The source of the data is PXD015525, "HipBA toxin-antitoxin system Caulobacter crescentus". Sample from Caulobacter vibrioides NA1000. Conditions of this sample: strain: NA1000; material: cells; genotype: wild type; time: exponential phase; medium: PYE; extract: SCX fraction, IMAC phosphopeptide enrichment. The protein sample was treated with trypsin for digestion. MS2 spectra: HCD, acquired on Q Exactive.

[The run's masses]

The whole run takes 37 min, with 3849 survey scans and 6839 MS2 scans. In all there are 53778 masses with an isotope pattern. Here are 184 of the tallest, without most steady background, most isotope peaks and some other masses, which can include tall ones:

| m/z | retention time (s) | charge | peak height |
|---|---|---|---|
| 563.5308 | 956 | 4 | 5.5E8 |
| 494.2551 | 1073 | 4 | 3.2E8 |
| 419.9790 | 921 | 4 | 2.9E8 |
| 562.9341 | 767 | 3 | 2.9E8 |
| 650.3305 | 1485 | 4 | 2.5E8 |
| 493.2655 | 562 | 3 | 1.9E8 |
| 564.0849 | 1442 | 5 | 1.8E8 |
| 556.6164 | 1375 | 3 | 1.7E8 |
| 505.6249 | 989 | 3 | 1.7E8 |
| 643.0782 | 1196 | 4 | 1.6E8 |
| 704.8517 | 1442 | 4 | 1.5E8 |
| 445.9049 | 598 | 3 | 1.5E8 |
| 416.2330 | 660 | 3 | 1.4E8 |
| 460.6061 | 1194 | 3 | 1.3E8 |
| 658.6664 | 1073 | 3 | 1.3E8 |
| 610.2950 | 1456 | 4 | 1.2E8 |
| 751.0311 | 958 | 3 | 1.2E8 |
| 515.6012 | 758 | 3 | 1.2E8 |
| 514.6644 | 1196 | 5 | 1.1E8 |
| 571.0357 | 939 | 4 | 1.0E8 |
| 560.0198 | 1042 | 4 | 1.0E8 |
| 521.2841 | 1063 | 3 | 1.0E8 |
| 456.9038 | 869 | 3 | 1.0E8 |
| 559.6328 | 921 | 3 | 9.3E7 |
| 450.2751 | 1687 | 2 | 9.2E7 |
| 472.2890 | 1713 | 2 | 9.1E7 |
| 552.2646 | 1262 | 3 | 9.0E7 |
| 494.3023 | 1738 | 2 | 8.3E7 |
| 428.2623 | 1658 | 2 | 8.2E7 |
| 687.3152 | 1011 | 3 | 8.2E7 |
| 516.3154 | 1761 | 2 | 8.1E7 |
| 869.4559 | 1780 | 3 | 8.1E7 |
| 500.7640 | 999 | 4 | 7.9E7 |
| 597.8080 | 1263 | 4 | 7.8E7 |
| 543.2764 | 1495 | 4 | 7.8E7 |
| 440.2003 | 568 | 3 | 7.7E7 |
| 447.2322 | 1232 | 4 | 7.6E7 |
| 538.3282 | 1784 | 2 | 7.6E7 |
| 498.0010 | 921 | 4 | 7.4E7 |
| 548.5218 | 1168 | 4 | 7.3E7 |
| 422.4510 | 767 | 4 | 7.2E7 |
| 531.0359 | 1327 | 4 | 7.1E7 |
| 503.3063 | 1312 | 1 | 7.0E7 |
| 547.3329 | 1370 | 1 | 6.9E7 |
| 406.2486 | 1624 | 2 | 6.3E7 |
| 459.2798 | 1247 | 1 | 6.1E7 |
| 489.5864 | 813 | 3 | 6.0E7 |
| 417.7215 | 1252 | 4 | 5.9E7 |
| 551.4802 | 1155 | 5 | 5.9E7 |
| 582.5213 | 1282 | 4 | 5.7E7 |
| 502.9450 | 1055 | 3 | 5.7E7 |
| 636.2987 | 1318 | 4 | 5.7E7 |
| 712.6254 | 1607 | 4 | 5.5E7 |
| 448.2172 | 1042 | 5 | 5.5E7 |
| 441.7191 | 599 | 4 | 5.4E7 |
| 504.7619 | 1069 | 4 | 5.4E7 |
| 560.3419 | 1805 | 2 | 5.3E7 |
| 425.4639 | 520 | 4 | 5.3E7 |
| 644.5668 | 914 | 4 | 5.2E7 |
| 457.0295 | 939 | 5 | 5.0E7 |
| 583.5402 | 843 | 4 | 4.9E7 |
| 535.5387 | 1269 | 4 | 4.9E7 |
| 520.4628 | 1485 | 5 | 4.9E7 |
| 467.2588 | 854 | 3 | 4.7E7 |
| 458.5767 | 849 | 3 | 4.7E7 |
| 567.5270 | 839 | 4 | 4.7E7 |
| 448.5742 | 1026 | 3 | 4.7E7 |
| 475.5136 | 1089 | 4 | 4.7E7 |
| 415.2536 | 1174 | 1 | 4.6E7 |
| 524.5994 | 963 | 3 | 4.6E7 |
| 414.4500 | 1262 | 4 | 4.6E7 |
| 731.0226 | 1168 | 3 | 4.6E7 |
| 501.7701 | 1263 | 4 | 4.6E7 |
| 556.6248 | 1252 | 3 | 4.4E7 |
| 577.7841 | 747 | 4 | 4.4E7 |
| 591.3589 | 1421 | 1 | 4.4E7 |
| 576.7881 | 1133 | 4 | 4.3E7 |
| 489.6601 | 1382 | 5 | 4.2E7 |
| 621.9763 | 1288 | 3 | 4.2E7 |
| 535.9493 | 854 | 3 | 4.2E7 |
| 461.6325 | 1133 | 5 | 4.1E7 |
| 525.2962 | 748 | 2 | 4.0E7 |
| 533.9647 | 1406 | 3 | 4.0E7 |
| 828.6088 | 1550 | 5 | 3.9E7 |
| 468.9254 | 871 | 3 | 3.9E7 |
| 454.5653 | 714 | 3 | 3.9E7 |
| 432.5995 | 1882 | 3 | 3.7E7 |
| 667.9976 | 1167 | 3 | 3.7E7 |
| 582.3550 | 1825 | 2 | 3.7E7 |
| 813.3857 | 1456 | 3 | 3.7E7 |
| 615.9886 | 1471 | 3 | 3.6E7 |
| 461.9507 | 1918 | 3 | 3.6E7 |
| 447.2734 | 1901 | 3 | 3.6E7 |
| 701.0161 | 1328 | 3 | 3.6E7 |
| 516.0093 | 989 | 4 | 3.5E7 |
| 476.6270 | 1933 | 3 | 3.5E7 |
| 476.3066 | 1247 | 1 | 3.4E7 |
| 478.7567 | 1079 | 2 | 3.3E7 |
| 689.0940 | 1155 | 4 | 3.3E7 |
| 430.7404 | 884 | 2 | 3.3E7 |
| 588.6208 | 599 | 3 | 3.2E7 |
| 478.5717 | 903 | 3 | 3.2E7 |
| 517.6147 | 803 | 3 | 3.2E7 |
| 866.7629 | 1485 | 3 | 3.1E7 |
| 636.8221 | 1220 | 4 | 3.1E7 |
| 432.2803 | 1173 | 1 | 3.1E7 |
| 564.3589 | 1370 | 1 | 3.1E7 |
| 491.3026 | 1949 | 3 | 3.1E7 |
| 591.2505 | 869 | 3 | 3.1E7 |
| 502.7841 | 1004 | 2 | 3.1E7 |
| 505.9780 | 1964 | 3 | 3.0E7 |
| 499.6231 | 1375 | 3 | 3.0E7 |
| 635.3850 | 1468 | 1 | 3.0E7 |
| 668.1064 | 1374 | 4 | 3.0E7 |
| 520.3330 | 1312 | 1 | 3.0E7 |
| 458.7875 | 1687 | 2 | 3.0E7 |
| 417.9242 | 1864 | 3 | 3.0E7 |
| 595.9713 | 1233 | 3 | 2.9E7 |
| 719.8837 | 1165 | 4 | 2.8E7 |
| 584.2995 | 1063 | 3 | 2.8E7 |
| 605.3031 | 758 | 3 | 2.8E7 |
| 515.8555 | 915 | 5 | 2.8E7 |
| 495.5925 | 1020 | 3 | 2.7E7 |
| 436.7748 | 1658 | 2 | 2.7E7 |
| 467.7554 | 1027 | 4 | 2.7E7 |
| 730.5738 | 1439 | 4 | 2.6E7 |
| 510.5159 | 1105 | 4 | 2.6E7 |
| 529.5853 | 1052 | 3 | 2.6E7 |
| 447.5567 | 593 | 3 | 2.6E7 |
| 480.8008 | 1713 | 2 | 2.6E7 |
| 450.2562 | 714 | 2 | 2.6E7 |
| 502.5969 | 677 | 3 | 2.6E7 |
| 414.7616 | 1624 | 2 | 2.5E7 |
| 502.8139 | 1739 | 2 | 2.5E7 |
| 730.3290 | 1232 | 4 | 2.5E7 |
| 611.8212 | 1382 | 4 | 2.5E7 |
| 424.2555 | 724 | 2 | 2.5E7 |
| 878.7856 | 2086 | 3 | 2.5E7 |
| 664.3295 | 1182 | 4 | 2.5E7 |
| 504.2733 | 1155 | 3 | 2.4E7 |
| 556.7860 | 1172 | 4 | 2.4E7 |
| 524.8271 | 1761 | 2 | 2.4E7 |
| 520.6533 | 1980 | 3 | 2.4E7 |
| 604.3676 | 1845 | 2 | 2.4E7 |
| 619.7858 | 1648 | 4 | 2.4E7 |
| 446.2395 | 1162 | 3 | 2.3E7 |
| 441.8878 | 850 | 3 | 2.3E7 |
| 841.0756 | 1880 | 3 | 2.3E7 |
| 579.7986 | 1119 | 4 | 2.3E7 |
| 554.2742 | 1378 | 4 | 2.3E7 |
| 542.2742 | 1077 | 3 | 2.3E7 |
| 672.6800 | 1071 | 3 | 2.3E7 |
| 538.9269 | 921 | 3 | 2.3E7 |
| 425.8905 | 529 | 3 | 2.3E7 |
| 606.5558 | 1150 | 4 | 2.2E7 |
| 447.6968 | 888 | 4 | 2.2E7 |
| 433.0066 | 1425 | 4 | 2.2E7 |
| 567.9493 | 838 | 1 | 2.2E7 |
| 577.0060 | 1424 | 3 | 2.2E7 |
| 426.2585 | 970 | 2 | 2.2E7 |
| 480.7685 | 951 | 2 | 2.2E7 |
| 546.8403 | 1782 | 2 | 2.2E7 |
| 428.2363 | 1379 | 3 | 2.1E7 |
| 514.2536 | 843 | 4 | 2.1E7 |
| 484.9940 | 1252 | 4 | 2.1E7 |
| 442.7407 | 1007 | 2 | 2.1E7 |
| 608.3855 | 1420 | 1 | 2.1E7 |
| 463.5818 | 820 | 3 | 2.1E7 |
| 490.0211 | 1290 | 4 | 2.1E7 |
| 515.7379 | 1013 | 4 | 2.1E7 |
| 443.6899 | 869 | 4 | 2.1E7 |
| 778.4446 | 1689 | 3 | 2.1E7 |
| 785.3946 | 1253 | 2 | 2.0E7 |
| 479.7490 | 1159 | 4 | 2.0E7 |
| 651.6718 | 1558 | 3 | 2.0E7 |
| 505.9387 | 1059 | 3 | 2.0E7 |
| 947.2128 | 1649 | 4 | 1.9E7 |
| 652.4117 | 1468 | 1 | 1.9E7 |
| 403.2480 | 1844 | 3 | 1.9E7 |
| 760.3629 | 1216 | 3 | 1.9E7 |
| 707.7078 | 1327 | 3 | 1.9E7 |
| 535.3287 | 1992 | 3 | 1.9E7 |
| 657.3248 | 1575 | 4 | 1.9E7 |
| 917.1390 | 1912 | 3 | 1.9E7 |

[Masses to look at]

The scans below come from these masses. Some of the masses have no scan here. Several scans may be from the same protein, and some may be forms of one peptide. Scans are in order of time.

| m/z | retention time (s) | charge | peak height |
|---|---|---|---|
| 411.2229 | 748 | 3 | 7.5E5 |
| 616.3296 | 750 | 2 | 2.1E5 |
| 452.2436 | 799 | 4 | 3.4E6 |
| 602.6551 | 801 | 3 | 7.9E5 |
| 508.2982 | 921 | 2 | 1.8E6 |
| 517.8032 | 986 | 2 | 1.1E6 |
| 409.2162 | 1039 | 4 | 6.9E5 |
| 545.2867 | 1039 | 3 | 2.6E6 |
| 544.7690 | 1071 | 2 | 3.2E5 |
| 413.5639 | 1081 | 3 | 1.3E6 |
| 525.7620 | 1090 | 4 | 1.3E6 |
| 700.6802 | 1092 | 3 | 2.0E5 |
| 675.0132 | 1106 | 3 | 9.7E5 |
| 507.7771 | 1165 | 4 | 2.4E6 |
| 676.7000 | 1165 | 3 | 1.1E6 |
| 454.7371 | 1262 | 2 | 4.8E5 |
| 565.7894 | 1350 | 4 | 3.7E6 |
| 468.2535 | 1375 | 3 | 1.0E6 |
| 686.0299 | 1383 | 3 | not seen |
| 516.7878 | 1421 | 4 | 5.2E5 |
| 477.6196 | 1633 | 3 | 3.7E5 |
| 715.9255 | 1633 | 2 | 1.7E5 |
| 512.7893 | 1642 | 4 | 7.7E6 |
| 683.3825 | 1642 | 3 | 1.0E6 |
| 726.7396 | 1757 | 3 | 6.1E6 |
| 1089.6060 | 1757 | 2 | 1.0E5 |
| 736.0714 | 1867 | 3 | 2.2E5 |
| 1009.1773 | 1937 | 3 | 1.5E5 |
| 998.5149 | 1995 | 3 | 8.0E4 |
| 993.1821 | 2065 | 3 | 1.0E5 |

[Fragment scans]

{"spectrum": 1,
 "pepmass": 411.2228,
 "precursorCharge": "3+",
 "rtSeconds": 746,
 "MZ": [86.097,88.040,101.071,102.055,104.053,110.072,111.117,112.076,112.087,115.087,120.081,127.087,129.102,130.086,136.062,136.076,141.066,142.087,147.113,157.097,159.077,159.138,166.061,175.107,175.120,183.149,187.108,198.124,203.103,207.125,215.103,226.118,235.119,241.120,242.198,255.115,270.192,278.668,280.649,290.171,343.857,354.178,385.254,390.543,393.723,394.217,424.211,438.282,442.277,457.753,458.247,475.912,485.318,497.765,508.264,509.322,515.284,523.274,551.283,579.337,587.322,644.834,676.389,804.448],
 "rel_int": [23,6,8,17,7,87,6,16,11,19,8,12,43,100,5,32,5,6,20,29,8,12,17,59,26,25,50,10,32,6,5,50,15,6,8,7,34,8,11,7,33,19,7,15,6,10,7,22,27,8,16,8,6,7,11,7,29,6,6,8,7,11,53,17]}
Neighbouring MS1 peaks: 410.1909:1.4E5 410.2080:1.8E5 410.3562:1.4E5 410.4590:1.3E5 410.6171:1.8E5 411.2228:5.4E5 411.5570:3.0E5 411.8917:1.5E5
Best match: TTPQQPHGPLR
Confidence: near certain, 99%
Other candidates: n/a
Source protein: tRNA (guanine-N(7)-)-methyltransferase (trmB, B8GX04)
Peaks accounted for: y1 +R = 175.120, y3 +PL = 385.254, y4 +G = 442.277, y5 +H = 579.337, y5²⁺ = 290.171, y6 +P = 676.389, y7 +Q = 804.448, y9²⁺ +PQ = 515.284, y9³⁺ = 343.857, b2 +TT = 203.103, b8²⁺ = 424.211, y2-H2O = 270.192, y7-NH3²⁺ = 394.217, y8-NH3²⁺ = 458.247, a2 = 175.107, internal PQQ = 354.178, immonium L/I = 86.097, immonium Q = 101.071, immonium H = 110.072, immonium R-NH3 = 112.087

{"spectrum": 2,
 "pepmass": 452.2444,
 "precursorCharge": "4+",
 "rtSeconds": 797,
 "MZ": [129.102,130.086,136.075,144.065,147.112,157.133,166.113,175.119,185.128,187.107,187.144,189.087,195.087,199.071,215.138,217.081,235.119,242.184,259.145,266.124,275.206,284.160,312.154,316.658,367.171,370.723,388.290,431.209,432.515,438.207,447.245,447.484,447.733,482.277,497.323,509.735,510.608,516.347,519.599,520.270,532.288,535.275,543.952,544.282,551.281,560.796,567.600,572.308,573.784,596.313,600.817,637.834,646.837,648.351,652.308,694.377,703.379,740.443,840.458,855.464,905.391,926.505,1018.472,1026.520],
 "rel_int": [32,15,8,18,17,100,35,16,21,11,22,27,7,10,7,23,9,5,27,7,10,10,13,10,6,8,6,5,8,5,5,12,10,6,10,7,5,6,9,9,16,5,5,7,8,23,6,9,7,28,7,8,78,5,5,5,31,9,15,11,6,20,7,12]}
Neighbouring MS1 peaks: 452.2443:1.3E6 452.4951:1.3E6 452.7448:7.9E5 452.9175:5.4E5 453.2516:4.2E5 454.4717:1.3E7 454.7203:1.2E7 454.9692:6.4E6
Best match: AIDTITAGHADSHQLKK
Confidence: near certain, 99%
Other candidates: n/a
Source protein: Amino acid transporter (CCNA_00435, A0A0H3C3Q5)
Peaks accounted for: y1 +K = 147.112, y2 +K = 275.206, y3 +L = 388.290, y4 +Q = 516.347, y6 +SH = 740.443, y6²⁺ = 370.723, y7 +D = 855.464, y8 +A = 926.505, y9²⁺ +H = 532.288, y10²⁺ +G = 560.796, y11²⁺ +A = 596.313, y12²⁺ +T = 646.837, y13²⁺ +I = 703.379, b2 +AI = 185.128, y1-H2O = 129.102, y1-NH3 = 130.086, y12-H2O²⁺ = 637.834, y13-H2O²⁺ = 694.377, a2 = 157.133, internal TI-CO = 187.144, internal DT-CO = 189.087, internal GH = 195.087, internal DT-H2O = 199.071, internal TI = 215.138, internal DT = 217.081, internal LK = 242.184, internal HQ = 266.124, internal TAGH = 367.171, internal DTIT = 431.209

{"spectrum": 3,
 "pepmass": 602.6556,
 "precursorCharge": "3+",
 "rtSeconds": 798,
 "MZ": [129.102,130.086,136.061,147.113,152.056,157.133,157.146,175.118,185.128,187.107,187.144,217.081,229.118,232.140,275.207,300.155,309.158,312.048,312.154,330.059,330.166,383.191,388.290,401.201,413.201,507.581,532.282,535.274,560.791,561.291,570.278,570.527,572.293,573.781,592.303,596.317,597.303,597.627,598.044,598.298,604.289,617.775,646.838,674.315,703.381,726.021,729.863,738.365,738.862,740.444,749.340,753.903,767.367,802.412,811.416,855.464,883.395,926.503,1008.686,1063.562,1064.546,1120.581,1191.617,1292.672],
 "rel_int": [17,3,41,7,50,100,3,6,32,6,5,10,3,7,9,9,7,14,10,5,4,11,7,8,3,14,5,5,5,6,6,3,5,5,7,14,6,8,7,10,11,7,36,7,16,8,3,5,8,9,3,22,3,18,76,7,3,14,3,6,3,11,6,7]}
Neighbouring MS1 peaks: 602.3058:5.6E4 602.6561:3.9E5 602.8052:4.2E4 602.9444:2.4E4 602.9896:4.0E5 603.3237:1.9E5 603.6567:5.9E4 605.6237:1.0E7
The same neutral mass as scan 2, in a different charge state and at about the same time. Recurring here: scan 2's y6, y7, y8, y9²⁺, y10²⁺, y11²⁺, y12²⁺ and y13²⁺.
Best match: AIDTITAGHADSHQLKK
Confidence: near certain, 99%
Other candidates: n/a
Source protein: Amino acid transporter (CCNA_00435, A0A0H3C3Q5)
Peaks accounted for: y1 +K = 147.113, y2 +K = 275.207, y3 +L = 388.290, y6 +SHQ = 740.444, y7 +D = 855.464, y8 +A = 926.503, y9 +H = 1063.562, y9²⁺ = 532.282, y10 +G = 1120.581, y10²⁺ = 560.791, y11 +A = 1191.617, y11²⁺ = 596.317, y12 +T = 1292.672, y12²⁺ = 646.838, y13²⁺ +I = 703.381, y14²⁺ +T = 753.903, y15²⁺ +D = 811.416, b2 +AI = 185.128, b3 +D = 300.155, b4 +T = 401.201, y1-H2O = 129.102, y1-NH3 = 130.086, y15-H2O²⁺ = 802.412, b4-H2O = 383.191, a2 = 157.133, internal DT = 217.081, internal ID = 229.118, internal IDT-H2O = 312.154, internal IDT = 330.166, y10²⁺ iso1 = 561.291

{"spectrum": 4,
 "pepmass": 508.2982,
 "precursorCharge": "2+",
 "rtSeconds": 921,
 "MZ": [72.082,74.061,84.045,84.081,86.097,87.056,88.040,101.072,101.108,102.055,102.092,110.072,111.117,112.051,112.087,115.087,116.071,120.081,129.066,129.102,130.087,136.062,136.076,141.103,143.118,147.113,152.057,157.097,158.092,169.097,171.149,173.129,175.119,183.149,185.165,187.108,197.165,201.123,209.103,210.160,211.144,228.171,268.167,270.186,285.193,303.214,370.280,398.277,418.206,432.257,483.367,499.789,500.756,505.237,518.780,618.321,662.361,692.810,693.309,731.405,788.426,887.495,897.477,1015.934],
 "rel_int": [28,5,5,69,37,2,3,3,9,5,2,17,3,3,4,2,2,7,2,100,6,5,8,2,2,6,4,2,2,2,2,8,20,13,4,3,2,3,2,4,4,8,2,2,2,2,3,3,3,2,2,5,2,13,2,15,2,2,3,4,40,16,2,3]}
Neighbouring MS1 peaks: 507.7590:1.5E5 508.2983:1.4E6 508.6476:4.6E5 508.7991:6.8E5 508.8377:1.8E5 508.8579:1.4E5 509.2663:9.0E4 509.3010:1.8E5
Best match: KVGLLSGGER
Confidence: near certain, 99%
Other candidates: n/a
Source protein: Energy-dependent translational throttle protein EttA (ettA, A0A0H3CA59)
Peaks accounted for: y1 +R = 175.119, y4 +GGE = 418.206, y5 +S = 505.237, y6 +L = 618.321, y7 +L = 731.405, y8 +G = 788.426, y9 +V = 887.495, b2 +KV = 228.171, b3 +G = 285.193, b4 +L = 398.277, y1-NH3 = 158.092, b2-H2O = 210.160, b2-NH3 = 211.144, b3-NH3 = 268.167, a1 = 101.108, a4 = 370.280, parent-NH3²⁺ = 499.789, immonium V = 72.082, immonium E-H2O = 84.045, immonium K-NH3 = 84.081, immonium L/I = 86.097, immonium E = 102.055, immonium R-NH3 = 112.087

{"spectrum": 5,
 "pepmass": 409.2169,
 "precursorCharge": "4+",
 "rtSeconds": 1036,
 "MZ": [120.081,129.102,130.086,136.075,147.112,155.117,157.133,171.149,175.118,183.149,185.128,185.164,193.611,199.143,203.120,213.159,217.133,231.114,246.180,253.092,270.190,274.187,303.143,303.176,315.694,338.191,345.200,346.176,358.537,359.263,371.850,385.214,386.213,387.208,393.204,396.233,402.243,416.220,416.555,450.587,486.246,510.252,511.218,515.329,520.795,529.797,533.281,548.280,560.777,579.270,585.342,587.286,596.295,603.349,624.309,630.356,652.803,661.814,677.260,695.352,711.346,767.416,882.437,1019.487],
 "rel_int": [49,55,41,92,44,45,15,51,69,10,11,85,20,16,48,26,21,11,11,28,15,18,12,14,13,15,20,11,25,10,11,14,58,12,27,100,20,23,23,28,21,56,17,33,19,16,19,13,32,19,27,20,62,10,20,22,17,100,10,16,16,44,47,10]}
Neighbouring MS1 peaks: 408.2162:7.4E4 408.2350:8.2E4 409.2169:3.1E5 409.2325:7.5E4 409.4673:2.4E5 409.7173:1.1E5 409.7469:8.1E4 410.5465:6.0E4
Best match: IVVMATHDHDLVQR
Confidence: near certain, 99%
Other candidates: n/a
Source protein: ABC-type polysaccharide/polyol phosphate transport system, ATPase component (CCNA_00670, A0A0H3C5B4)
Peaks accounted for: y1 +R = 175.118, y2 +Q = 303.176, y3 +V = 402.243, y4 +L = 515.329, y5 +D = 630.356, y6 +H = 767.416, y7 +D = 882.437, y8 +H = 1019.487, y8²⁺ = 510.252, y9²⁺ +T = 560.777, y10²⁺ +A = 596.295, y11²⁺ +M = 661.814, y12²⁺ +V = 711.346, b2 +IV = 213.159, y3-NH3 = 385.214, y10-H2O²⁺ = 587.286, y11-H2O²⁺ = 652.803, a2 = 185.164

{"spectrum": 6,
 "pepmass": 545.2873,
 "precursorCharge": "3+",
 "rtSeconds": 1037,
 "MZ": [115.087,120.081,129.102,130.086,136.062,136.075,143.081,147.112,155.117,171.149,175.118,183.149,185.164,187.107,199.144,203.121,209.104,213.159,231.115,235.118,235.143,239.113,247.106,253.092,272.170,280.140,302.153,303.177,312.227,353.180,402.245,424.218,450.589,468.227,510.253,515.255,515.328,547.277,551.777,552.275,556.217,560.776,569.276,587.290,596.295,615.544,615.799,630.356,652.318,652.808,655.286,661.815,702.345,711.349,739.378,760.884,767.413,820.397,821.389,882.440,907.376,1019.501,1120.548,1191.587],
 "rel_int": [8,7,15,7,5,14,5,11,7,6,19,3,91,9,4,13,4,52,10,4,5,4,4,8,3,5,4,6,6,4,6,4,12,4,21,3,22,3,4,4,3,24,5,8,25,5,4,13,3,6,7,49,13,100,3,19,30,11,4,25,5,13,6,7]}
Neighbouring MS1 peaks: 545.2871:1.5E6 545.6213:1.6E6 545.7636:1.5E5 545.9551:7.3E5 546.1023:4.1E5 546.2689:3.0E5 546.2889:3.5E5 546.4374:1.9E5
Same neutral mass as scan 5, at another charge and at about the same time. The peaks in common include that scan's y6, y7, y8, y8²⁺, y9²⁺, y10²⁺, y11²⁺ and y12²⁺.
Best match: IVVMATHDHDLVQR
Confidence: near certain, 99%
Other candidates: n/a
Source protein: ABC-type polysaccharide/polyol phosphate transport system, ATPase component (CCNA_00670, A0A0H3C5B4)
Peaks accounted for: y1 +R = 175.118, y2 +Q = 303.177, y3 +V = 402.245, y4 +L = 515.328, y5 +D = 630.356, y6 +H = 767.413, y7 +D = 882.440, y8 +H = 1019.501, y8²⁺ = 510.253, y9 +T = 1120.548, y9²⁺ = 560.776, y10 +A = 1191.587, y10²⁺ = 596.295, y11²⁺ +M = 661.815, y12²⁺ +V = 711.349, y13²⁺ +V = 760.884, b2 +IV = 213.159, b3 +V = 312.227, y9-H2O²⁺ = 551.777, y10-H2O²⁺ = 587.290, y11-H2O²⁺ = 652.808, y12-H2O²⁺ = 702.345, a2 = 185.164, internal VV-CO = 171.149, internal VV = 199.144, internal VM-CO = 203.121, internal VM = 231.115, internal TH = 239.113, internal HD = 253.092, internal VMA = 302.153, y9-H2O²⁺ iso1 = 552.275

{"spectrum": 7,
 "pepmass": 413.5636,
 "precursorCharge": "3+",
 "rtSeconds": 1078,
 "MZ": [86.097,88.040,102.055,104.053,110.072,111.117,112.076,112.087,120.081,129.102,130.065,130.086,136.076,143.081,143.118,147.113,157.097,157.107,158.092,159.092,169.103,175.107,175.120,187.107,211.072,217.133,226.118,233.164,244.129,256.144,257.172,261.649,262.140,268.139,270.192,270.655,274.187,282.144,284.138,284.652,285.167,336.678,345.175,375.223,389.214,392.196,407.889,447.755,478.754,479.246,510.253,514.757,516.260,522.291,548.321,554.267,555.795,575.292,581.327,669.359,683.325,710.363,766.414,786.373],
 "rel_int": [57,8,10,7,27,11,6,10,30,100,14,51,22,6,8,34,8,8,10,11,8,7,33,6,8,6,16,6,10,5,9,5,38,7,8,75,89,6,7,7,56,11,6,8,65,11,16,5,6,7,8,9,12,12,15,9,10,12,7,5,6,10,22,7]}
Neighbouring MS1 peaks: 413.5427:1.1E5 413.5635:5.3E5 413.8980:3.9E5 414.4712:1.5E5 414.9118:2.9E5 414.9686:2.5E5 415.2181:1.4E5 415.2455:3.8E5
Best match: KTDKPFFIDK
Confidence: near certain, 99%
Other candidates: n/a
Source protein: Tetratricopeptide repeat family protein (CCNA_03228, A0A0H3CBU7)
Peaks accounted for: y1 +K = 147.113, y2 +D = 262.140, y3 +I = 375.223, y4 +F = 522.291, y4²⁺ = 261.649, y5 +F = 669.359, y6 +P = 766.414, y7²⁺ +K = 447.755, y9²⁺ +TD = 555.795, b3 +KTD = 345.175, y1-H2O = 129.102, y1-NH3 = 130.086, y2-H2O = 244.129, parent-NH3³⁺ = 407.889, internal PFF = 392.196, immonium L/I = 86.097, immonium D = 88.040, immonium F = 120.081

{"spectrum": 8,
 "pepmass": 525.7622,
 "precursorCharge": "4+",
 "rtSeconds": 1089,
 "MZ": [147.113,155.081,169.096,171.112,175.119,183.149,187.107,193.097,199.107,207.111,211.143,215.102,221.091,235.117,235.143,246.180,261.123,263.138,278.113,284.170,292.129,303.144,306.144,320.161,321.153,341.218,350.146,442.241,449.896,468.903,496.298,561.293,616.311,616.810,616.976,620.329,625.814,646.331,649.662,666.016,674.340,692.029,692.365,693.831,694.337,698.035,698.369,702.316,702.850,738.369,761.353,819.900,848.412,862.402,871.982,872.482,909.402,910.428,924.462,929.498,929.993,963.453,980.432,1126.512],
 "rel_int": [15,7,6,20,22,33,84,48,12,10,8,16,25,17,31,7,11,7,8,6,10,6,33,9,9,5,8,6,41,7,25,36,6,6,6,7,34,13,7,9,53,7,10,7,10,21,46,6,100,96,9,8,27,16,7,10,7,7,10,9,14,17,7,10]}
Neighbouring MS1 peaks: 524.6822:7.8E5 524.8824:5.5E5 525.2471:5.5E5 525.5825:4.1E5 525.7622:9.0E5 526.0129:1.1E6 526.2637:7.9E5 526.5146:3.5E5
Best match: AAYVGYAGPEAPREGDLAHR
Confidence: near certain, 99%
Other candidates: n/a
Source protein: histidine kinase (CCNA_03675, A0A0H3CCT3)
Peaks accounted for: y1 +R = 175.119, y4 +LAH = 496.298, y10²⁺ = 561.293, y11²⁺ +E = 625.814, y12²⁺ +P = 674.340, y12³⁺ = 449.896, y13²⁺ +G = 702.850, y13³⁺ = 468.903, y14²⁺ +A = 738.369, y15²⁺ +Y = 819.900, y16²⁺ +G = 848.412, b3 +AAY = 306.144, b19²⁺ = 963.453, y11-H2O²⁺ = 616.810, y13-NH3²⁺ = 694.337, internal GP = 155.081, internal AP = 169.096, internal GY-CO = 193.097, internal GY = 221.091, internal YV-CO = 235.143, internal YV = 263.138, internal GYA = 292.129, internal YVG = 320.161

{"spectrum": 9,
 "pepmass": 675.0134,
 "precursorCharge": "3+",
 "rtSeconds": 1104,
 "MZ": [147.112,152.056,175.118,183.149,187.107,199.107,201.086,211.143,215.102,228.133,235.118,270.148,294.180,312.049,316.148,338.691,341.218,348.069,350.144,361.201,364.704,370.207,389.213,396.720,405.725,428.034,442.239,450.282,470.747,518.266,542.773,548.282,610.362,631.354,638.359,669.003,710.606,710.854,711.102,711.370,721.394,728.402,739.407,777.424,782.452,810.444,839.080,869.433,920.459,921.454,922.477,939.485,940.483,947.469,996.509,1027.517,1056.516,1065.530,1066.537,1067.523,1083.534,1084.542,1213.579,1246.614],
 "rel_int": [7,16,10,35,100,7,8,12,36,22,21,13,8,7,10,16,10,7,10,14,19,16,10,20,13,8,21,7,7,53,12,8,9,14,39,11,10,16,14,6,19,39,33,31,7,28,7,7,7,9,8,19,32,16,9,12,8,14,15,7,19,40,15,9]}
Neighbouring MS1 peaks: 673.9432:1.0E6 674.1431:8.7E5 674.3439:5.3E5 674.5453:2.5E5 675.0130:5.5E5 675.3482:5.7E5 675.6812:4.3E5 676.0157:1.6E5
Best match: DRVAPVTAEGSYTPERFK
Confidence: near certain, 99%
Other candidates: n/a
Source protein: DUF3617 domain-containing protein (CCNA_00698, A0A0H3C5D3)
Peaks accounted for: y1 +K = 147.112, y2 +F = 294.180, y3 +R = 450.282, y5²⁺ +PE = 338.691, y6 +T = 777.424, y6²⁺ = 389.213, y7 +Y = 940.483, y7²⁺ = 470.747, y8 +S = 1027.517, y9 +G = 1084.542, y9²⁺ = 542.773, y10 +E = 1213.579, b4 = 442.239, b5²⁺ +P = 270.148, b6 +V = 638.359, b7 +T = 739.407, b7²⁺ = 370.207, b8 +A = 810.444, b8²⁺ = 405.725, b9 +E = 939.485, b10 +G = 996.509, b11 +S = 1083.534, b12 +Y = 1246.614, b7-H2O = 721.394, b7-H2O²⁺ = 361.201, b8-H2O²⁺ = 396.720, b11-H2O = 1065.530, a6 = 610.362, a8 = 782.452, parent-H2O³⁺ = 669.003, internal TP = 199.107, internal AE = 201.086, b11-H2O iso1 = 1066.537

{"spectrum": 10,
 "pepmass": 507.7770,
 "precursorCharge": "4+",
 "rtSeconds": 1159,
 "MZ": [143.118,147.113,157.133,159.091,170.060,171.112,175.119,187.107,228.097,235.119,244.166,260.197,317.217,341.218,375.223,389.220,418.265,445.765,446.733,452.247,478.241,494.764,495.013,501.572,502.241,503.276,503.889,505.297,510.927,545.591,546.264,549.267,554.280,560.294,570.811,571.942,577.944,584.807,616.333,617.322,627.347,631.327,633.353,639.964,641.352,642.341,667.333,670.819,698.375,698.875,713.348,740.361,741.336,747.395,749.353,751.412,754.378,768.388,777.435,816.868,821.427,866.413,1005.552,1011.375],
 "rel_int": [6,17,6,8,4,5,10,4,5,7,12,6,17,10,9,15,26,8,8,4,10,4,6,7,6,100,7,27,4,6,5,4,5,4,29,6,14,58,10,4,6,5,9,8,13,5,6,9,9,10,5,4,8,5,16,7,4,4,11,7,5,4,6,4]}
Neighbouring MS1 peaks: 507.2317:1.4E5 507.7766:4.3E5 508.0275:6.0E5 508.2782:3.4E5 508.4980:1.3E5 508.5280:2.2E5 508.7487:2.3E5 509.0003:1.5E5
Best match: LATRPTHLDYLNQSTGLK
Confidence: near certain, 99%
Other candidates: n/a
Source protein: YciI-like protein (CCNA_00067, A0A0H3C3P4)
Peaks accounted for: y1 +K = 147.113, y2 +L = 260.197, y3 +G = 317.217, y4 +T = 418.265, y5 +S = 505.297, y6 +Q = 633.353, y7 +N = 747.395, b7 = 777.435, b7²⁺ = 389.220, b8²⁺ +L = 445.765, b9 +D = 1005.552, b9²⁺ = 503.276, b10²⁺ +Y = 584.807, b11²⁺ +L = 641.352, b12²⁺ +N = 698.375, y6-NH3 = 616.333, y11-H2O²⁺ = 617.322, b9-NH3²⁺ = 494.764, a2 = 157.133, internal GL-CO = 143.118, internal GL = 171.112, b12²⁺ iso1 = 698.875

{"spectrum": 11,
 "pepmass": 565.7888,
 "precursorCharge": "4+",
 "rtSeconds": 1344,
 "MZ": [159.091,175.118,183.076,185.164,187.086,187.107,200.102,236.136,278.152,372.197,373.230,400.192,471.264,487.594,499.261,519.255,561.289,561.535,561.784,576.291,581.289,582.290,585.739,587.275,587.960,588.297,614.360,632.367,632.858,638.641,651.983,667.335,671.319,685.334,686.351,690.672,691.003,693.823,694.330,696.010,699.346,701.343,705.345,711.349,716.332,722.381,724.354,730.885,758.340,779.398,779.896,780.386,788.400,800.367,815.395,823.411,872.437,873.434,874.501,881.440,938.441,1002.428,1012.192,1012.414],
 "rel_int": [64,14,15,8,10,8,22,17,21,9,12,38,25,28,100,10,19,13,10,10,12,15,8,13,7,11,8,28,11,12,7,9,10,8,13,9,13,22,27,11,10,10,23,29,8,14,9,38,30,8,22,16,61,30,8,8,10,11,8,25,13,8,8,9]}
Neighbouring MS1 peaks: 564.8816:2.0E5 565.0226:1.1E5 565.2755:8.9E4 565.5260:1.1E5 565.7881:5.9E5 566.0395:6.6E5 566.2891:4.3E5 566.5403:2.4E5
Best match: unknown

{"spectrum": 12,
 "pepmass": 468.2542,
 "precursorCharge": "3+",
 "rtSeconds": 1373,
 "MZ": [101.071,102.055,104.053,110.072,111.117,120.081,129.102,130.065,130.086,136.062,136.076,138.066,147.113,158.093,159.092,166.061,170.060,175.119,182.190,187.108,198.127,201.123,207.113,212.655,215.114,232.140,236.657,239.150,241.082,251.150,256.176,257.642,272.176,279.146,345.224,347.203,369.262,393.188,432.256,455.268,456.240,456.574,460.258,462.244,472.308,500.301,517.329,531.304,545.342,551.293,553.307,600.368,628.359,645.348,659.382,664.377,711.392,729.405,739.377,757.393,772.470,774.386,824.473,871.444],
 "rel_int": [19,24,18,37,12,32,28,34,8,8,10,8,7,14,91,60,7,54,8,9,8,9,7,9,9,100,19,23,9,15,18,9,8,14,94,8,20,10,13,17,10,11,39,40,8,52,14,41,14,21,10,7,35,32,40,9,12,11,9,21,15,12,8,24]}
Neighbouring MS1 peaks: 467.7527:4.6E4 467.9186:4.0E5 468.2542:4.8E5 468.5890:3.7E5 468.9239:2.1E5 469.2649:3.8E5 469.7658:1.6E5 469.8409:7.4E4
Best match: VRLMQENWIGR isolated at M+1
Confidence: near certain, 99%
Other candidates: n/a
Source protein: Leucine--tRNA ligase (leuS, B8GW27)
Peaks accounted for: y1 +R = 175.119, y2 +G = 232.140, y3 +I = 345.224, y4 +W = 531.304, y5 +N = 645.348, y6 +E = 774.386, b2 +VR = 256.176, b3 +L = 369.262, b4 +M = 500.301, b5 +Q = 628.359, b7 +EN = 871.444, y1-NH3 = 158.093, y2-NH3 = 215.114, y4-NH3²⁺ = 257.642, b2-NH3 = 239.150, b2-NH3²⁺ = 120.081, a4 = 472.308, a5 = 600.368, parent-NH3³⁺ = 462.244, immonium Q = 101.071, immonium E = 102.055, immonium M = 104.053, immonium W = 159.092

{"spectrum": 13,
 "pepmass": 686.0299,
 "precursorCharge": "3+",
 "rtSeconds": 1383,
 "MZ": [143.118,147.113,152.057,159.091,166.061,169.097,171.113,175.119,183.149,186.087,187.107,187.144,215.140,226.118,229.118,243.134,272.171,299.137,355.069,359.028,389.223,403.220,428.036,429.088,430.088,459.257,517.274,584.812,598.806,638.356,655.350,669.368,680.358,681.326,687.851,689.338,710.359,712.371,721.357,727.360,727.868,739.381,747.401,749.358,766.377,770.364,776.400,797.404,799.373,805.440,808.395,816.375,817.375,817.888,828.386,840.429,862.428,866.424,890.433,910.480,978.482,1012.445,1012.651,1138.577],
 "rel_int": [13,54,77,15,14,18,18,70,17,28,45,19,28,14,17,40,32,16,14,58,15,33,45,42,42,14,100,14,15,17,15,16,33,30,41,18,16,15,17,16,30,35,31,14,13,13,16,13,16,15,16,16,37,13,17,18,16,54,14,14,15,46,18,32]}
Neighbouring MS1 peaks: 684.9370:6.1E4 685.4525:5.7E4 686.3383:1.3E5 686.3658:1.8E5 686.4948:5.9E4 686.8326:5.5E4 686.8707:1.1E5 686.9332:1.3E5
Best match: [Formyl]-LATRPTHLDYLNQSTGLK
Confidence: long shot, 35%
Other candidates: n/a
Source protein: YciI-like protein (CCNA_00067, A0A0H3C3P4), if the peptide is right
Peaks accounted for: y1 +K = 147.113, y7 = 747.401, y10 +DYL = 1138.577, b7 = 805.440, b7²⁺ = 403.220, b9²⁺ +LD = 517.274, b10²⁺ +Y = 598.806, b11²⁺ +L = 655.350, b12²⁺ +N = 712.371, b13²⁺ +Q = 776.400, b16-NH3²⁺ = 890.433, parent-NH3³⁺ = 680.358

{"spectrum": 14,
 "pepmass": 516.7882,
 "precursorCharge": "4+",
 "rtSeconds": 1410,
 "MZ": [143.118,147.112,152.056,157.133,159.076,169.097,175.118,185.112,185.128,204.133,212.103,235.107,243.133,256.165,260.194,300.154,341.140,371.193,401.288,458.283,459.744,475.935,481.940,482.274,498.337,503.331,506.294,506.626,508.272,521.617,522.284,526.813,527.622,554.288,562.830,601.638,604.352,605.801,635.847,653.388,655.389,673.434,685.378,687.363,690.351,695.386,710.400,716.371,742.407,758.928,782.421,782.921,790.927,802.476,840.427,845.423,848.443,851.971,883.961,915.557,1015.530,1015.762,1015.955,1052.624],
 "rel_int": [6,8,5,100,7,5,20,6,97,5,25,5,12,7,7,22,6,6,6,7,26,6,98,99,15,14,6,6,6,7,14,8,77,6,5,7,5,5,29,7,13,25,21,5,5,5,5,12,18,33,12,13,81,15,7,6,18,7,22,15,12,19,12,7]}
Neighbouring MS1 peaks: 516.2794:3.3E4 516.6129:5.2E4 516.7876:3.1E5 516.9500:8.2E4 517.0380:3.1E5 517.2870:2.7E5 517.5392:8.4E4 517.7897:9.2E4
Best match: IALADPNVM[Oxidation]AHLEGLTVRK
Confidence: near certain, 99%
Other candidates: n/a
Source protein: Leucine--tRNA ligase (leuS, B8GW27)
Peaks accounted for: y1 +K = 147.112, y4 +TVR = 503.331, y6 +GL = 673.434, y7 +E = 802.476, y8 +L = 915.557, y8²⁺ = 458.283, y9 +H = 1052.624, y9²⁺ = 526.813, y11²⁺ +M[Oxidation]A = 635.847, y12²⁺ +V = 685.378, y13²⁺ +N = 742.407, y14²⁺ +P = 790.927, y14³⁺ = 527.622, y15²⁺ +D = 848.443, y16²⁺ +A = 883.961, b2 +IA = 185.128, y12-CH4SO²⁺ = 653.388, y13-CH4SO²⁺ = 710.400, y14-CH4SO²⁺ = 758.928, y14-NH3²⁺ = 782.421, a2 = 157.133, internal PN = 212.103, internal LE = 243.133, internal ALA = 256.165, internal LAD = 300.154, internal ALAD = 371.193, y14-NH3²⁺ iso1 = 782.921

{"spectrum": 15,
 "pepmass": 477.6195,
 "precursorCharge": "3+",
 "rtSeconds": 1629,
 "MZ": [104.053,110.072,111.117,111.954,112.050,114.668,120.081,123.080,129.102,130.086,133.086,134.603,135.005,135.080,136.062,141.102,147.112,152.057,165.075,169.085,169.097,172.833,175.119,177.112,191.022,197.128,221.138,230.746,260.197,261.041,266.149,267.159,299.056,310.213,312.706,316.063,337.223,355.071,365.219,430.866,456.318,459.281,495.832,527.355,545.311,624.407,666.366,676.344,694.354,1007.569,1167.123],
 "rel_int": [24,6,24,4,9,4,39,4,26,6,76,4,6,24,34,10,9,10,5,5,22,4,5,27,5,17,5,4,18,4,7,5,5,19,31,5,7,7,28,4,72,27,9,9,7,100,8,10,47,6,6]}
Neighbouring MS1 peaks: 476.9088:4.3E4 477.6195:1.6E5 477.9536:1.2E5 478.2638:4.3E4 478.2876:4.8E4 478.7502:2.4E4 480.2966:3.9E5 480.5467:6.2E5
Best match: KFSISMIPAPVLK
Confidence: near certain, 99%
Other candidates: n/a
Source protein: DUF2987 domain-containing protein (CCNA_02338, A0A0H3C8T8)
Peaks accounted for: y1 +K = 147.112, y2 +L = 260.197, y4 +PV = 456.318, y5 +A = 527.355, y6 +P = 624.407, y6²⁺ = 312.706, b6 = 694.354, y1-H2O = 129.102, y1-NH3 = 130.086, b5-H2O = 545.311, b6-H2O = 676.344, a6 = 666.366, internal PA-CO = 141.102, internal PA = 169.097, internal PV = 197.128, internal PAP = 266.149, internal PVL = 310.213, internal PAPV = 365.219, immonium M = 104.053, immonium F = 120.081

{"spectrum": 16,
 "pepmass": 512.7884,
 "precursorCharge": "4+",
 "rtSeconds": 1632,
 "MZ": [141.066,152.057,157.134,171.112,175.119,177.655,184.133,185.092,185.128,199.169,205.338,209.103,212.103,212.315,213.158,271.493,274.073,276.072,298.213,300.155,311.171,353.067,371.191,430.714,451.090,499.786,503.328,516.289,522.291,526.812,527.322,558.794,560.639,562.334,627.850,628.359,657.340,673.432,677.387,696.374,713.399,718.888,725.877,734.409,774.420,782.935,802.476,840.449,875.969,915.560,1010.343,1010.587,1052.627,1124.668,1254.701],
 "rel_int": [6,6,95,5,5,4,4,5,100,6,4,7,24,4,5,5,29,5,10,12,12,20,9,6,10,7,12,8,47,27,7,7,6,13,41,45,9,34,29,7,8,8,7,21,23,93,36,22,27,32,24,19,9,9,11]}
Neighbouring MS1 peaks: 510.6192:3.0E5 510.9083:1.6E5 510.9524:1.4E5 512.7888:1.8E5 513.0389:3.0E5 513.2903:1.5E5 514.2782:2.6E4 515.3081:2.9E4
Relative to scan 14, this peptide measures about 16.00 Da lighter. The peaks in common include scan 14's b2, y4, y6, y7, y8, y9 and y9²⁺. Moved by the same mass, divided by the ion's charge: scan 14's y11²⁺ to 627.850, y12²⁺ to 677.387, y13²⁺ to 734.409, y14²⁺ to 782.935, y14³⁺ to 522.291.
Best match: IALADPNVMAHLEGLTVRK
Confidence: near certain, 99%
Other candidates: n/a
Source protein: Leucine--tRNA ligase (leuS, B8GW27)
Peaks accounted for: y4 = 503.328, y6 +GL = 673.432, y7 +E = 802.476, y8 +L = 915.560, y9 +H = 1052.627, y9²⁺ = 526.812, y10²⁺ +A = 562.334, y11 +M = 1254.701, y11²⁺ = 627.850, y12²⁺ +V = 677.387, y13²⁺ +N = 734.409, y14²⁺ +P = 782.935, y14³⁺ = 522.291, y15²⁺ +D = 840.449, y15³⁺ = 560.639, y16²⁺ +A = 875.969, b2 +IA = 185.128, b3 +L = 298.213, y14-NH3²⁺ = 774.420, a2 = 157.134, internal GL = 171.112, internal AH = 209.103, internal PN = 212.103, internal LAD = 300.155, internal PNV = 311.171, internal ALAD = 371.191

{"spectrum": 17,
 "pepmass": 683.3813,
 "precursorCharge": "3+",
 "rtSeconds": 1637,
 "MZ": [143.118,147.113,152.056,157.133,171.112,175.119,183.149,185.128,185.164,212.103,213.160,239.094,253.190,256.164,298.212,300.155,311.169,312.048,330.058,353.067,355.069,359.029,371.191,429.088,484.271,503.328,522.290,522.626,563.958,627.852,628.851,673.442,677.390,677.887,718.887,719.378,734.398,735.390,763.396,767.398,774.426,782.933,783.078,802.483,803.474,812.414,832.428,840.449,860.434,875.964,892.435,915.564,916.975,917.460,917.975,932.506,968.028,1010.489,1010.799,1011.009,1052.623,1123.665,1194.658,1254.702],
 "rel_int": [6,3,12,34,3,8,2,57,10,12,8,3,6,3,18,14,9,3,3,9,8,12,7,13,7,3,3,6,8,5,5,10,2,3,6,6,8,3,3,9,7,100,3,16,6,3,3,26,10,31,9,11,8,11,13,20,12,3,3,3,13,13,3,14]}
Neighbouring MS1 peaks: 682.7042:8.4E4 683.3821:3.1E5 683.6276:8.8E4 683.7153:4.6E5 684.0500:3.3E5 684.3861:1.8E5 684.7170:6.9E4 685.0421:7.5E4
Same neutral mass as scan 16, at another charge and at about the same time. Shared peaks include that scan's y9, y11, y11²⁺, y12²⁺, y13²⁺, y14²⁺, y15²⁺ and y16²⁺.
Best match: IALADPNVMAHLEGLTVRK
Confidence: near certain, 99%
Other candidates: n/a
Source protein: Leucine--tRNA ligase (leuS, B8GW27)
Peaks accounted for: y1 +K = 147.113, y4 +TVR = 503.328, y6 +GL = 673.442, y7 +E = 802.483, y8 +L = 915.564, y9 +H = 1052.623, y10 +A = 1123.665, y11 +M = 1254.702, y11²⁺ = 627.852, y12²⁺ +V = 677.390, y13²⁺ +N = 734.398, y14²⁺ +P = 782.933, y15²⁺ +D = 840.449, y16²⁺ +A = 875.964, y17²⁺ +L = 932.506, y18²⁺ +A = 968.028, b2 +IA = 185.128, b3 +L = 298.212, b5 +AD = 484.271, y14-NH3²⁺ = 774.426, a2 = 157.133, internal GL-CO = 143.118, internal GL = 171.112, internal PN = 212.103, internal ALA = 256.164, internal LAD = 300.155, internal PNV = 311.169, internal ALAD = 371.191, y12²⁺ iso1 = 677.887

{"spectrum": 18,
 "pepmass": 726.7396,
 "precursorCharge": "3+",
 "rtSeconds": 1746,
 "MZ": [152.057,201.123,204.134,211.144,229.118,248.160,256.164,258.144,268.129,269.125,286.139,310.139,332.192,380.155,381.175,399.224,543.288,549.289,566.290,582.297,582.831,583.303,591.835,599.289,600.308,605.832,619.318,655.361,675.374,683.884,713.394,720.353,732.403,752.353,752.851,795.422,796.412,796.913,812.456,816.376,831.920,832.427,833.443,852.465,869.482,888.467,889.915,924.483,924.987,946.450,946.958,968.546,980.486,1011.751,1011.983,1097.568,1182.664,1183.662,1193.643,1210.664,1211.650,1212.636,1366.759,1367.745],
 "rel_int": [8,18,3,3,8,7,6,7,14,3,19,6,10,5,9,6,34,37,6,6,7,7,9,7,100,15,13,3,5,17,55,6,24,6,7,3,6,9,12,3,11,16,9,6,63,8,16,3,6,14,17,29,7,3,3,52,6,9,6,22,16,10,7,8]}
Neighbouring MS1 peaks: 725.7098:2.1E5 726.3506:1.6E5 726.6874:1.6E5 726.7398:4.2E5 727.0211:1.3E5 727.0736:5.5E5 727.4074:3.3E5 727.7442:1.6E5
Best match: DLSFRLPPNGIVGVIGPNGAGK
Confidence: near certain, 99%
Other candidates: n/a
Source protein: Energy-dependent translational throttle protein EttA (ettA, A0A0H3CA59)
Peaks accounted for: y2 +GK = 204.134, y4 +GA = 332.192, y6 +PN = 543.288, y7 +G = 600.308, y8 +I = 713.394, y9 +V = 812.456, y10 +G = 869.482, y11 +V = 968.546, y15²⁺ = 675.374, b2 +DL = 229.118, b5 +SFR = 619.318, b6 +L = 732.403, b10 = 1097.568, b10²⁺ = 549.289, b11 +I = 1210.664, b11²⁺ = 605.832, b12²⁺ +V = 655.361, b13 +G = 1366.759, b13²⁺ = 683.884, y3-NH3 = 258.144, y10-NH3 = 852.465, a2 = 201.123, a11 = 1182.664, internal LP = 211.144, internal VGV = 256.164, internal PNG = 269.125, a11 iso1 = 1183.662

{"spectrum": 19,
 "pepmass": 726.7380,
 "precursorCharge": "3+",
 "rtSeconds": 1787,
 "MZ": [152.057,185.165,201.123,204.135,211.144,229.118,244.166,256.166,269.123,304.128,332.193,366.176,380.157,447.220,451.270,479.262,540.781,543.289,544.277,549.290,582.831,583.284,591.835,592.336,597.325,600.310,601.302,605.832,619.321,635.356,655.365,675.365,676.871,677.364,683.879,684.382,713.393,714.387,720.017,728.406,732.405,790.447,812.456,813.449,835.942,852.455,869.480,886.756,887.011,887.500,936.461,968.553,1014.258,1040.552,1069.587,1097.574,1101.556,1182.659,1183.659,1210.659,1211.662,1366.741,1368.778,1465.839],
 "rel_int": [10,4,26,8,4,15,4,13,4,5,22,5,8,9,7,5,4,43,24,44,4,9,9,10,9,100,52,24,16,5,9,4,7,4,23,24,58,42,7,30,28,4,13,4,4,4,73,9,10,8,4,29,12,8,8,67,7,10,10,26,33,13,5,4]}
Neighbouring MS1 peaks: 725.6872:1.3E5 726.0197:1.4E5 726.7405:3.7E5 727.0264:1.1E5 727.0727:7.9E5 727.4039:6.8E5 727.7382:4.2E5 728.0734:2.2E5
The same precursor as scan 18. The peaks in common include that scan's y2, y4, y6, y7, y8, y9, y10 and y11.
Best match: DLSFRLPPNGIVGVIGPNGAGK
Confidence: near certain, 99%
Other candidates: n/a
Source protein: Energy-dependent translational throttle protein EttA (ettA, A0A0H3CA59)
Peaks accounted for: y2 +GK = 204.135, y4 +GA = 332.193, y6 +PN = 543.289, y7 +G = 600.310, y8 +I = 713.393, y9 +V = 812.456, y10 +G = 869.480, y11 +V = 968.553, b2 +DL = 229.118, b5 +SFR = 619.321, b6 +L = 732.405, b9 +PPN = 1040.552, b10 +G = 1097.574, b10²⁺ = 549.290, b11 +I = 1210.659, b11²⁺ = 605.832, b12²⁺ +V = 655.365, b13 +G = 1366.741, b13²⁺ = 683.879, y7-NH3 = 583.284, y10-NH3 = 852.455, b6-H2O = 714.387, b10-NH3²⁺ = 540.781, b11-NH3²⁺ = 597.325, b13-NH3²⁺ = 675.365, a2 = 201.123, a11 = 1182.659, internal LP = 211.144, internal VGV = 256.166, internal PNG = 269.123, internal PPNG = 366.176, internal PPNGI = 479.262, b13²⁺ iso1 = 684.382, a11 iso1 = 1183.659, b11 iso1 = 1211.662

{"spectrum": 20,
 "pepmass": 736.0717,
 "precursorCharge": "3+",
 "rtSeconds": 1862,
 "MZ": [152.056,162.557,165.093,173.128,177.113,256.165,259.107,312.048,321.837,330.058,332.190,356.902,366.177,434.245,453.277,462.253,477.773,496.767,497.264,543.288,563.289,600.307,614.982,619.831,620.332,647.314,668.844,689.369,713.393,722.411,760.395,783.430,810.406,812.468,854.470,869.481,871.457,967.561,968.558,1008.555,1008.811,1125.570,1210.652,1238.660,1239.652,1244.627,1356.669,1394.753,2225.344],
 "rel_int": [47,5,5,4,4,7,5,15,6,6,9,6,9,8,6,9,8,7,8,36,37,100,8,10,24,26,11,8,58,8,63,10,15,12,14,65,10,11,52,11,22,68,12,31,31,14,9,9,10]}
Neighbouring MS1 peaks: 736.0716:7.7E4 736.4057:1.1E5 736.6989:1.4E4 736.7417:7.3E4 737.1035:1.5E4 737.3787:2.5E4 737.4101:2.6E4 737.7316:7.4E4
Best match: [Formyl]-DLSFRLPPNGIVGVIGPNGAGK
Confidence: long shot, 35%
Other candidates: n/a
Source protein: Energy-dependent translational throttle protein EttA (ettA, A0A0H3CA59), if the peptide is right
Peaks accounted for: y4 = 332.190, y6 +PN = 543.288, y7 +G = 600.307, y8 +I = 713.393, y9 +V = 812.468, y10 +G = 869.481, y11 +V = 968.558, b5 = 647.314, b6 +L = 760.395, b10 = 1125.570, b10²⁺ = 563.289, b11 +I = 1238.660, b11²⁺ = 619.831, b13 +VG = 1394.753, b13-NH3²⁺ = 689.369, a11 = 1210.652, internal VGV = 256.165, internal PPNG = 366.177, b11 iso1 = 1239.652

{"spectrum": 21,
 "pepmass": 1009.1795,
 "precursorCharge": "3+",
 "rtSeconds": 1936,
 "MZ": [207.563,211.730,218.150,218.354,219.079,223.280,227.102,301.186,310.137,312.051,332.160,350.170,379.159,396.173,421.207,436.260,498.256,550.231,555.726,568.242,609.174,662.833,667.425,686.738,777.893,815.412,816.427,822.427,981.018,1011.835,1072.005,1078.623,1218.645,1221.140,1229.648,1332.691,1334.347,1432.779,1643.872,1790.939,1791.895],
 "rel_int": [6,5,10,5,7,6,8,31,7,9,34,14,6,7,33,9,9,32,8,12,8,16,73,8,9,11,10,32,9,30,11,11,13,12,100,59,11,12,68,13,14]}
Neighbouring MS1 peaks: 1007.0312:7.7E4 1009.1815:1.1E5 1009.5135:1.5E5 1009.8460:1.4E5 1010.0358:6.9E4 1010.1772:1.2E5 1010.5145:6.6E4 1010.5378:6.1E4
Best match: TTFAM[Oxidation]PETGIGLFPDVGGGW[Dioxidation]YLPRLPGK
Confidence: long shot, 35%
Other candidates: n/a
Source protein: 3-hydroxyisobutyryl-CoA hydrolase (CCNA_01414, A0A0H3C7V7), if the peptide is right
Peaks accounted for: y3 +PGK = 301.186, y6 +PRL = 667.425, y10 = 1218.645, y12 +GG = 1332.691, y15 +PDV = 1643.872, y15²⁺ = 822.427, y16 +F = 1790.939, y18²⁺ +GL = 981.018, y23²⁺ = 1229.648, b3 +TTF = 350.170, b4 +A = 421.207, b5 +M[Oxidation] = 568.242, y23-NH3²⁺ = 1221.140, b3-H2O = 332.160, b5-H2O = 550.231, internal AM[Oxidation] = 219.079, internal PE = 227.102, internal PETGI = 498.256

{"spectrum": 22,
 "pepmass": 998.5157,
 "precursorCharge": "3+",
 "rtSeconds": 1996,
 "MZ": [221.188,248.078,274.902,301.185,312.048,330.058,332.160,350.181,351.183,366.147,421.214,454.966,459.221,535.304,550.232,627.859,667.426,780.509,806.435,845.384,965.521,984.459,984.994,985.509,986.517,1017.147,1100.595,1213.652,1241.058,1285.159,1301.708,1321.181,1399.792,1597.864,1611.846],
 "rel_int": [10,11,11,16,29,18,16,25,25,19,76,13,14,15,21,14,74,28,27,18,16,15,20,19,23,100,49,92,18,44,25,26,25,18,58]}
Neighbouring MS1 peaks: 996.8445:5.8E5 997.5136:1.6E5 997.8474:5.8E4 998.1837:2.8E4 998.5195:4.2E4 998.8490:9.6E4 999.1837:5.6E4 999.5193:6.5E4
Best match: TTFAM[Oxidation]PETGIGLFPDVGGGWYLPRLPGK
Confidence: very likely, 90%
Other candidates: n/a
Source protein: 3-hydroxyisobutyryl-CoA hydrolase (CCNA_01414, A0A0H3C7V7)
Peaks accounted for: y3 +PGK = 301.185, y6 +PRL = 667.426, y7 +L = 780.509, y13 = 1399.792, y15 +PD = 1611.846, y15²⁺ = 806.435, y21²⁺ = 1100.595, y23²⁺ +PE = 1213.652, b4 = 421.214, b3-H2O = 332.160, b5-H2O = 550.232, internal FAM[Oxidation] = 366.147, internal FPDV = 459.221

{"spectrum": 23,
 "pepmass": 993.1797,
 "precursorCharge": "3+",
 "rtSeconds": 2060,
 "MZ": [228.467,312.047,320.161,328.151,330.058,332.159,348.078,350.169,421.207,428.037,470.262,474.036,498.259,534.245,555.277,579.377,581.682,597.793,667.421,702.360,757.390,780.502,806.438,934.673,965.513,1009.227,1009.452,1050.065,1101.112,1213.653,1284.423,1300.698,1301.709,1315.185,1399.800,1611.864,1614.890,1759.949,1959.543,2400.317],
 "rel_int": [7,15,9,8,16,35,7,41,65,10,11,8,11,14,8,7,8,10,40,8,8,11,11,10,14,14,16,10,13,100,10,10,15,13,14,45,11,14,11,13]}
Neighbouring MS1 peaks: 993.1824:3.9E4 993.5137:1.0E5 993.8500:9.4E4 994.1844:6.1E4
Against scan 22, this peptide measures about 16.01 Da lighter. Recurring here: that scan's b4, y6, y7, y13, y15, y15²⁺ and y23²⁺.
Best match: TTFAMPETGIGLFPDVGGGWYLPRLPGK
Confidence: very likely, 90%
Other candidates: n/a
Source protein: 3-hydroxyisobutyryl-CoA hydrolase (CCNA_01414, A0A0H3C7V7)
Peaks accounted for: y6 = 667.421, y7 +L = 780.502, y12 = 1300.698, y13 +V = 1399.800, y15 +PD = 1611.864, y15²⁺ = 806.438, y20²⁺ = 1050.065, y23²⁺ +PET = 1213.653, b3 +TTF = 350.169, b4 +A = 421.207, b3-H2O = 332.159, b5-H2O = 534.245, internal TFA = 320.161, internal PET = 328.151, internal PETGIG = 555.277, y12 iso1 = 1301.709

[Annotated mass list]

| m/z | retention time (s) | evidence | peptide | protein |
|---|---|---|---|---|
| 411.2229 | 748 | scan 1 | TTPQQPHGPLR | trmB |
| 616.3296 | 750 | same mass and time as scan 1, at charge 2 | TTPQQPHGPLR | trmB |
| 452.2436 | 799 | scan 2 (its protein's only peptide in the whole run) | AIDTITAGHADSHQLKK | Amino acid transporter (A0A0H3C3Q5) (rests on one peptide) |
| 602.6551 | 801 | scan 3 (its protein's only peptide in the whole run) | AIDTITAGHADSHQLKK | Amino acid transporter (A0A0H3C3Q5) (rests on one peptide) |
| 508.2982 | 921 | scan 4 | KVGLLSGGER | ettA |
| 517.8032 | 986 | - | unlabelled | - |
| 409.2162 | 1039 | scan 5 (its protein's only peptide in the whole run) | IVVMATHDHDLVQR | ABC-type polysaccharide/polyol phosphate transport system, ATPase component (A0A0H3C5B4) (rests on one peptide) |
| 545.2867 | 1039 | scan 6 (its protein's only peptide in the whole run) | IVVMATHDHDLVQR | ABC-type polysaccharide/polyol phosphate transport system, ATPase component (A0A0H3C5B4) (rests on one peptide) |
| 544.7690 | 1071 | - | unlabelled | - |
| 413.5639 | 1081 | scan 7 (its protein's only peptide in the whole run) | KTDKPFFIDK | Tetratricopeptide repeat family protein (A0A0H3CBU7) (rests on one peptide) |
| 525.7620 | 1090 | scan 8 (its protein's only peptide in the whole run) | AAYVGYAGPEAPREGDLAHR | histidine kinase (A0A0H3CCT3) (rests on one peptide) |
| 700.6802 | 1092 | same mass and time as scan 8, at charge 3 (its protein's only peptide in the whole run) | AAYVGYAGPEAPREGDLAHR | histidine kinase (A0A0H3CCT3) (rests on one peptide) |
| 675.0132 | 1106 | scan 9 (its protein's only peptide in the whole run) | DRVAPVTAEGSYTPERFK | DUF3617 domain-containing protein (A0A0H3C5D3) (rests on one peptide) |
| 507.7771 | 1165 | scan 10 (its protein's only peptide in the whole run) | LATRPTHLDYLNQSTGLK | YciI-like protein (A0A0H3C3P4) (rests on one peptide) |
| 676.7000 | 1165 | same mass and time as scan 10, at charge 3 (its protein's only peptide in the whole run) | LATRPTHLDYLNQSTGLK | YciI-like protein (A0A0H3C3P4) (rests on one peptide) |
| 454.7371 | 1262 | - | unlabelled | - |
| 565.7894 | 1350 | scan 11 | unlabelled | - |
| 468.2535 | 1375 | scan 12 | VRLMQENWIGR isolated at M+1 | leuS |
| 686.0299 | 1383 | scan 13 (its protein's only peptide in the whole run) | [Formyl]-LATRPTHLDYLNQSTGLK (only a guess) | YciI-like protein (A0A0H3C3P4), if the peptide is right (rests on one peptide) |
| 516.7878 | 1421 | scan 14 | IALADPNVM[Oxidation]AHLEGLTVRK | leuS |
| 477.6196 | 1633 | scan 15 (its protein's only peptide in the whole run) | KFSISMIPAPVLK | DUF2987 domain-containing protein (A0A0H3C8T8) (rests on one peptide) |
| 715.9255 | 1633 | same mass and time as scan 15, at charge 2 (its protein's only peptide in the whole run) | KFSISMIPAPVLK | DUF2987 domain-containing protein (A0A0H3C8T8) (rests on one peptide) |
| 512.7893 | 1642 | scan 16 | IALADPNVMAHLEGLTVRK | leuS |
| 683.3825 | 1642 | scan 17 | IALADPNVMAHLEGLTVRK | leuS |
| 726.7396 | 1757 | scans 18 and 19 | DLSFRLPPNGIVGVIGPNGAGK | ettA |
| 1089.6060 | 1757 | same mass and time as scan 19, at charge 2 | DLSFRLPPNGIVGVIGPNGAGK | ettA |
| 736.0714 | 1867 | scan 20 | [Formyl]-DLSFRLPPNGIVGVIGPNGAGK (only a guess) | ettA, if the peptide is right |
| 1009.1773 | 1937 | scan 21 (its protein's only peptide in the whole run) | TTFAM[Oxidation]PETGIGLFPDVGGGW[Dioxidation]YLPRLPGK (only a guess) | 3-hydroxyisobutyryl-CoA hydrolase (A0A0H3C7V7), if the peptide is right (rests on one peptide) |
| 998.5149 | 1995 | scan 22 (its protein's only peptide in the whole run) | TTFAM[Oxidation]PETGIGLFPDVGGGWYLPRLPGK | 3-hydroxyisobutyryl-CoA hydrolase (A0A0H3C7V7) (rests on one peptide) |
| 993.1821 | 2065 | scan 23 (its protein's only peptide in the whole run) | TTFAMPETGIGLFPDVGGGWYLPRLPGK | 3-hydroxyisobutyryl-CoA hydrolase (A0A0H3C7V7) (rests on one peptide) |

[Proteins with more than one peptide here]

- Scans 4, 18 and 19: 2 peptides of Energy-dependent translational throttle protein EttA (ettA, A0A0H3CA59). These scans cover residues 341-362 and 441-450 of its 555 residues. Scan 20 may belong here too.
- Scans 12, 14, 16 and 17: 2 peptides of Leucine--tRNA ligase (leuS, B8GW27). These scans cover residues 216-226 and 829-847 of its 861 residues.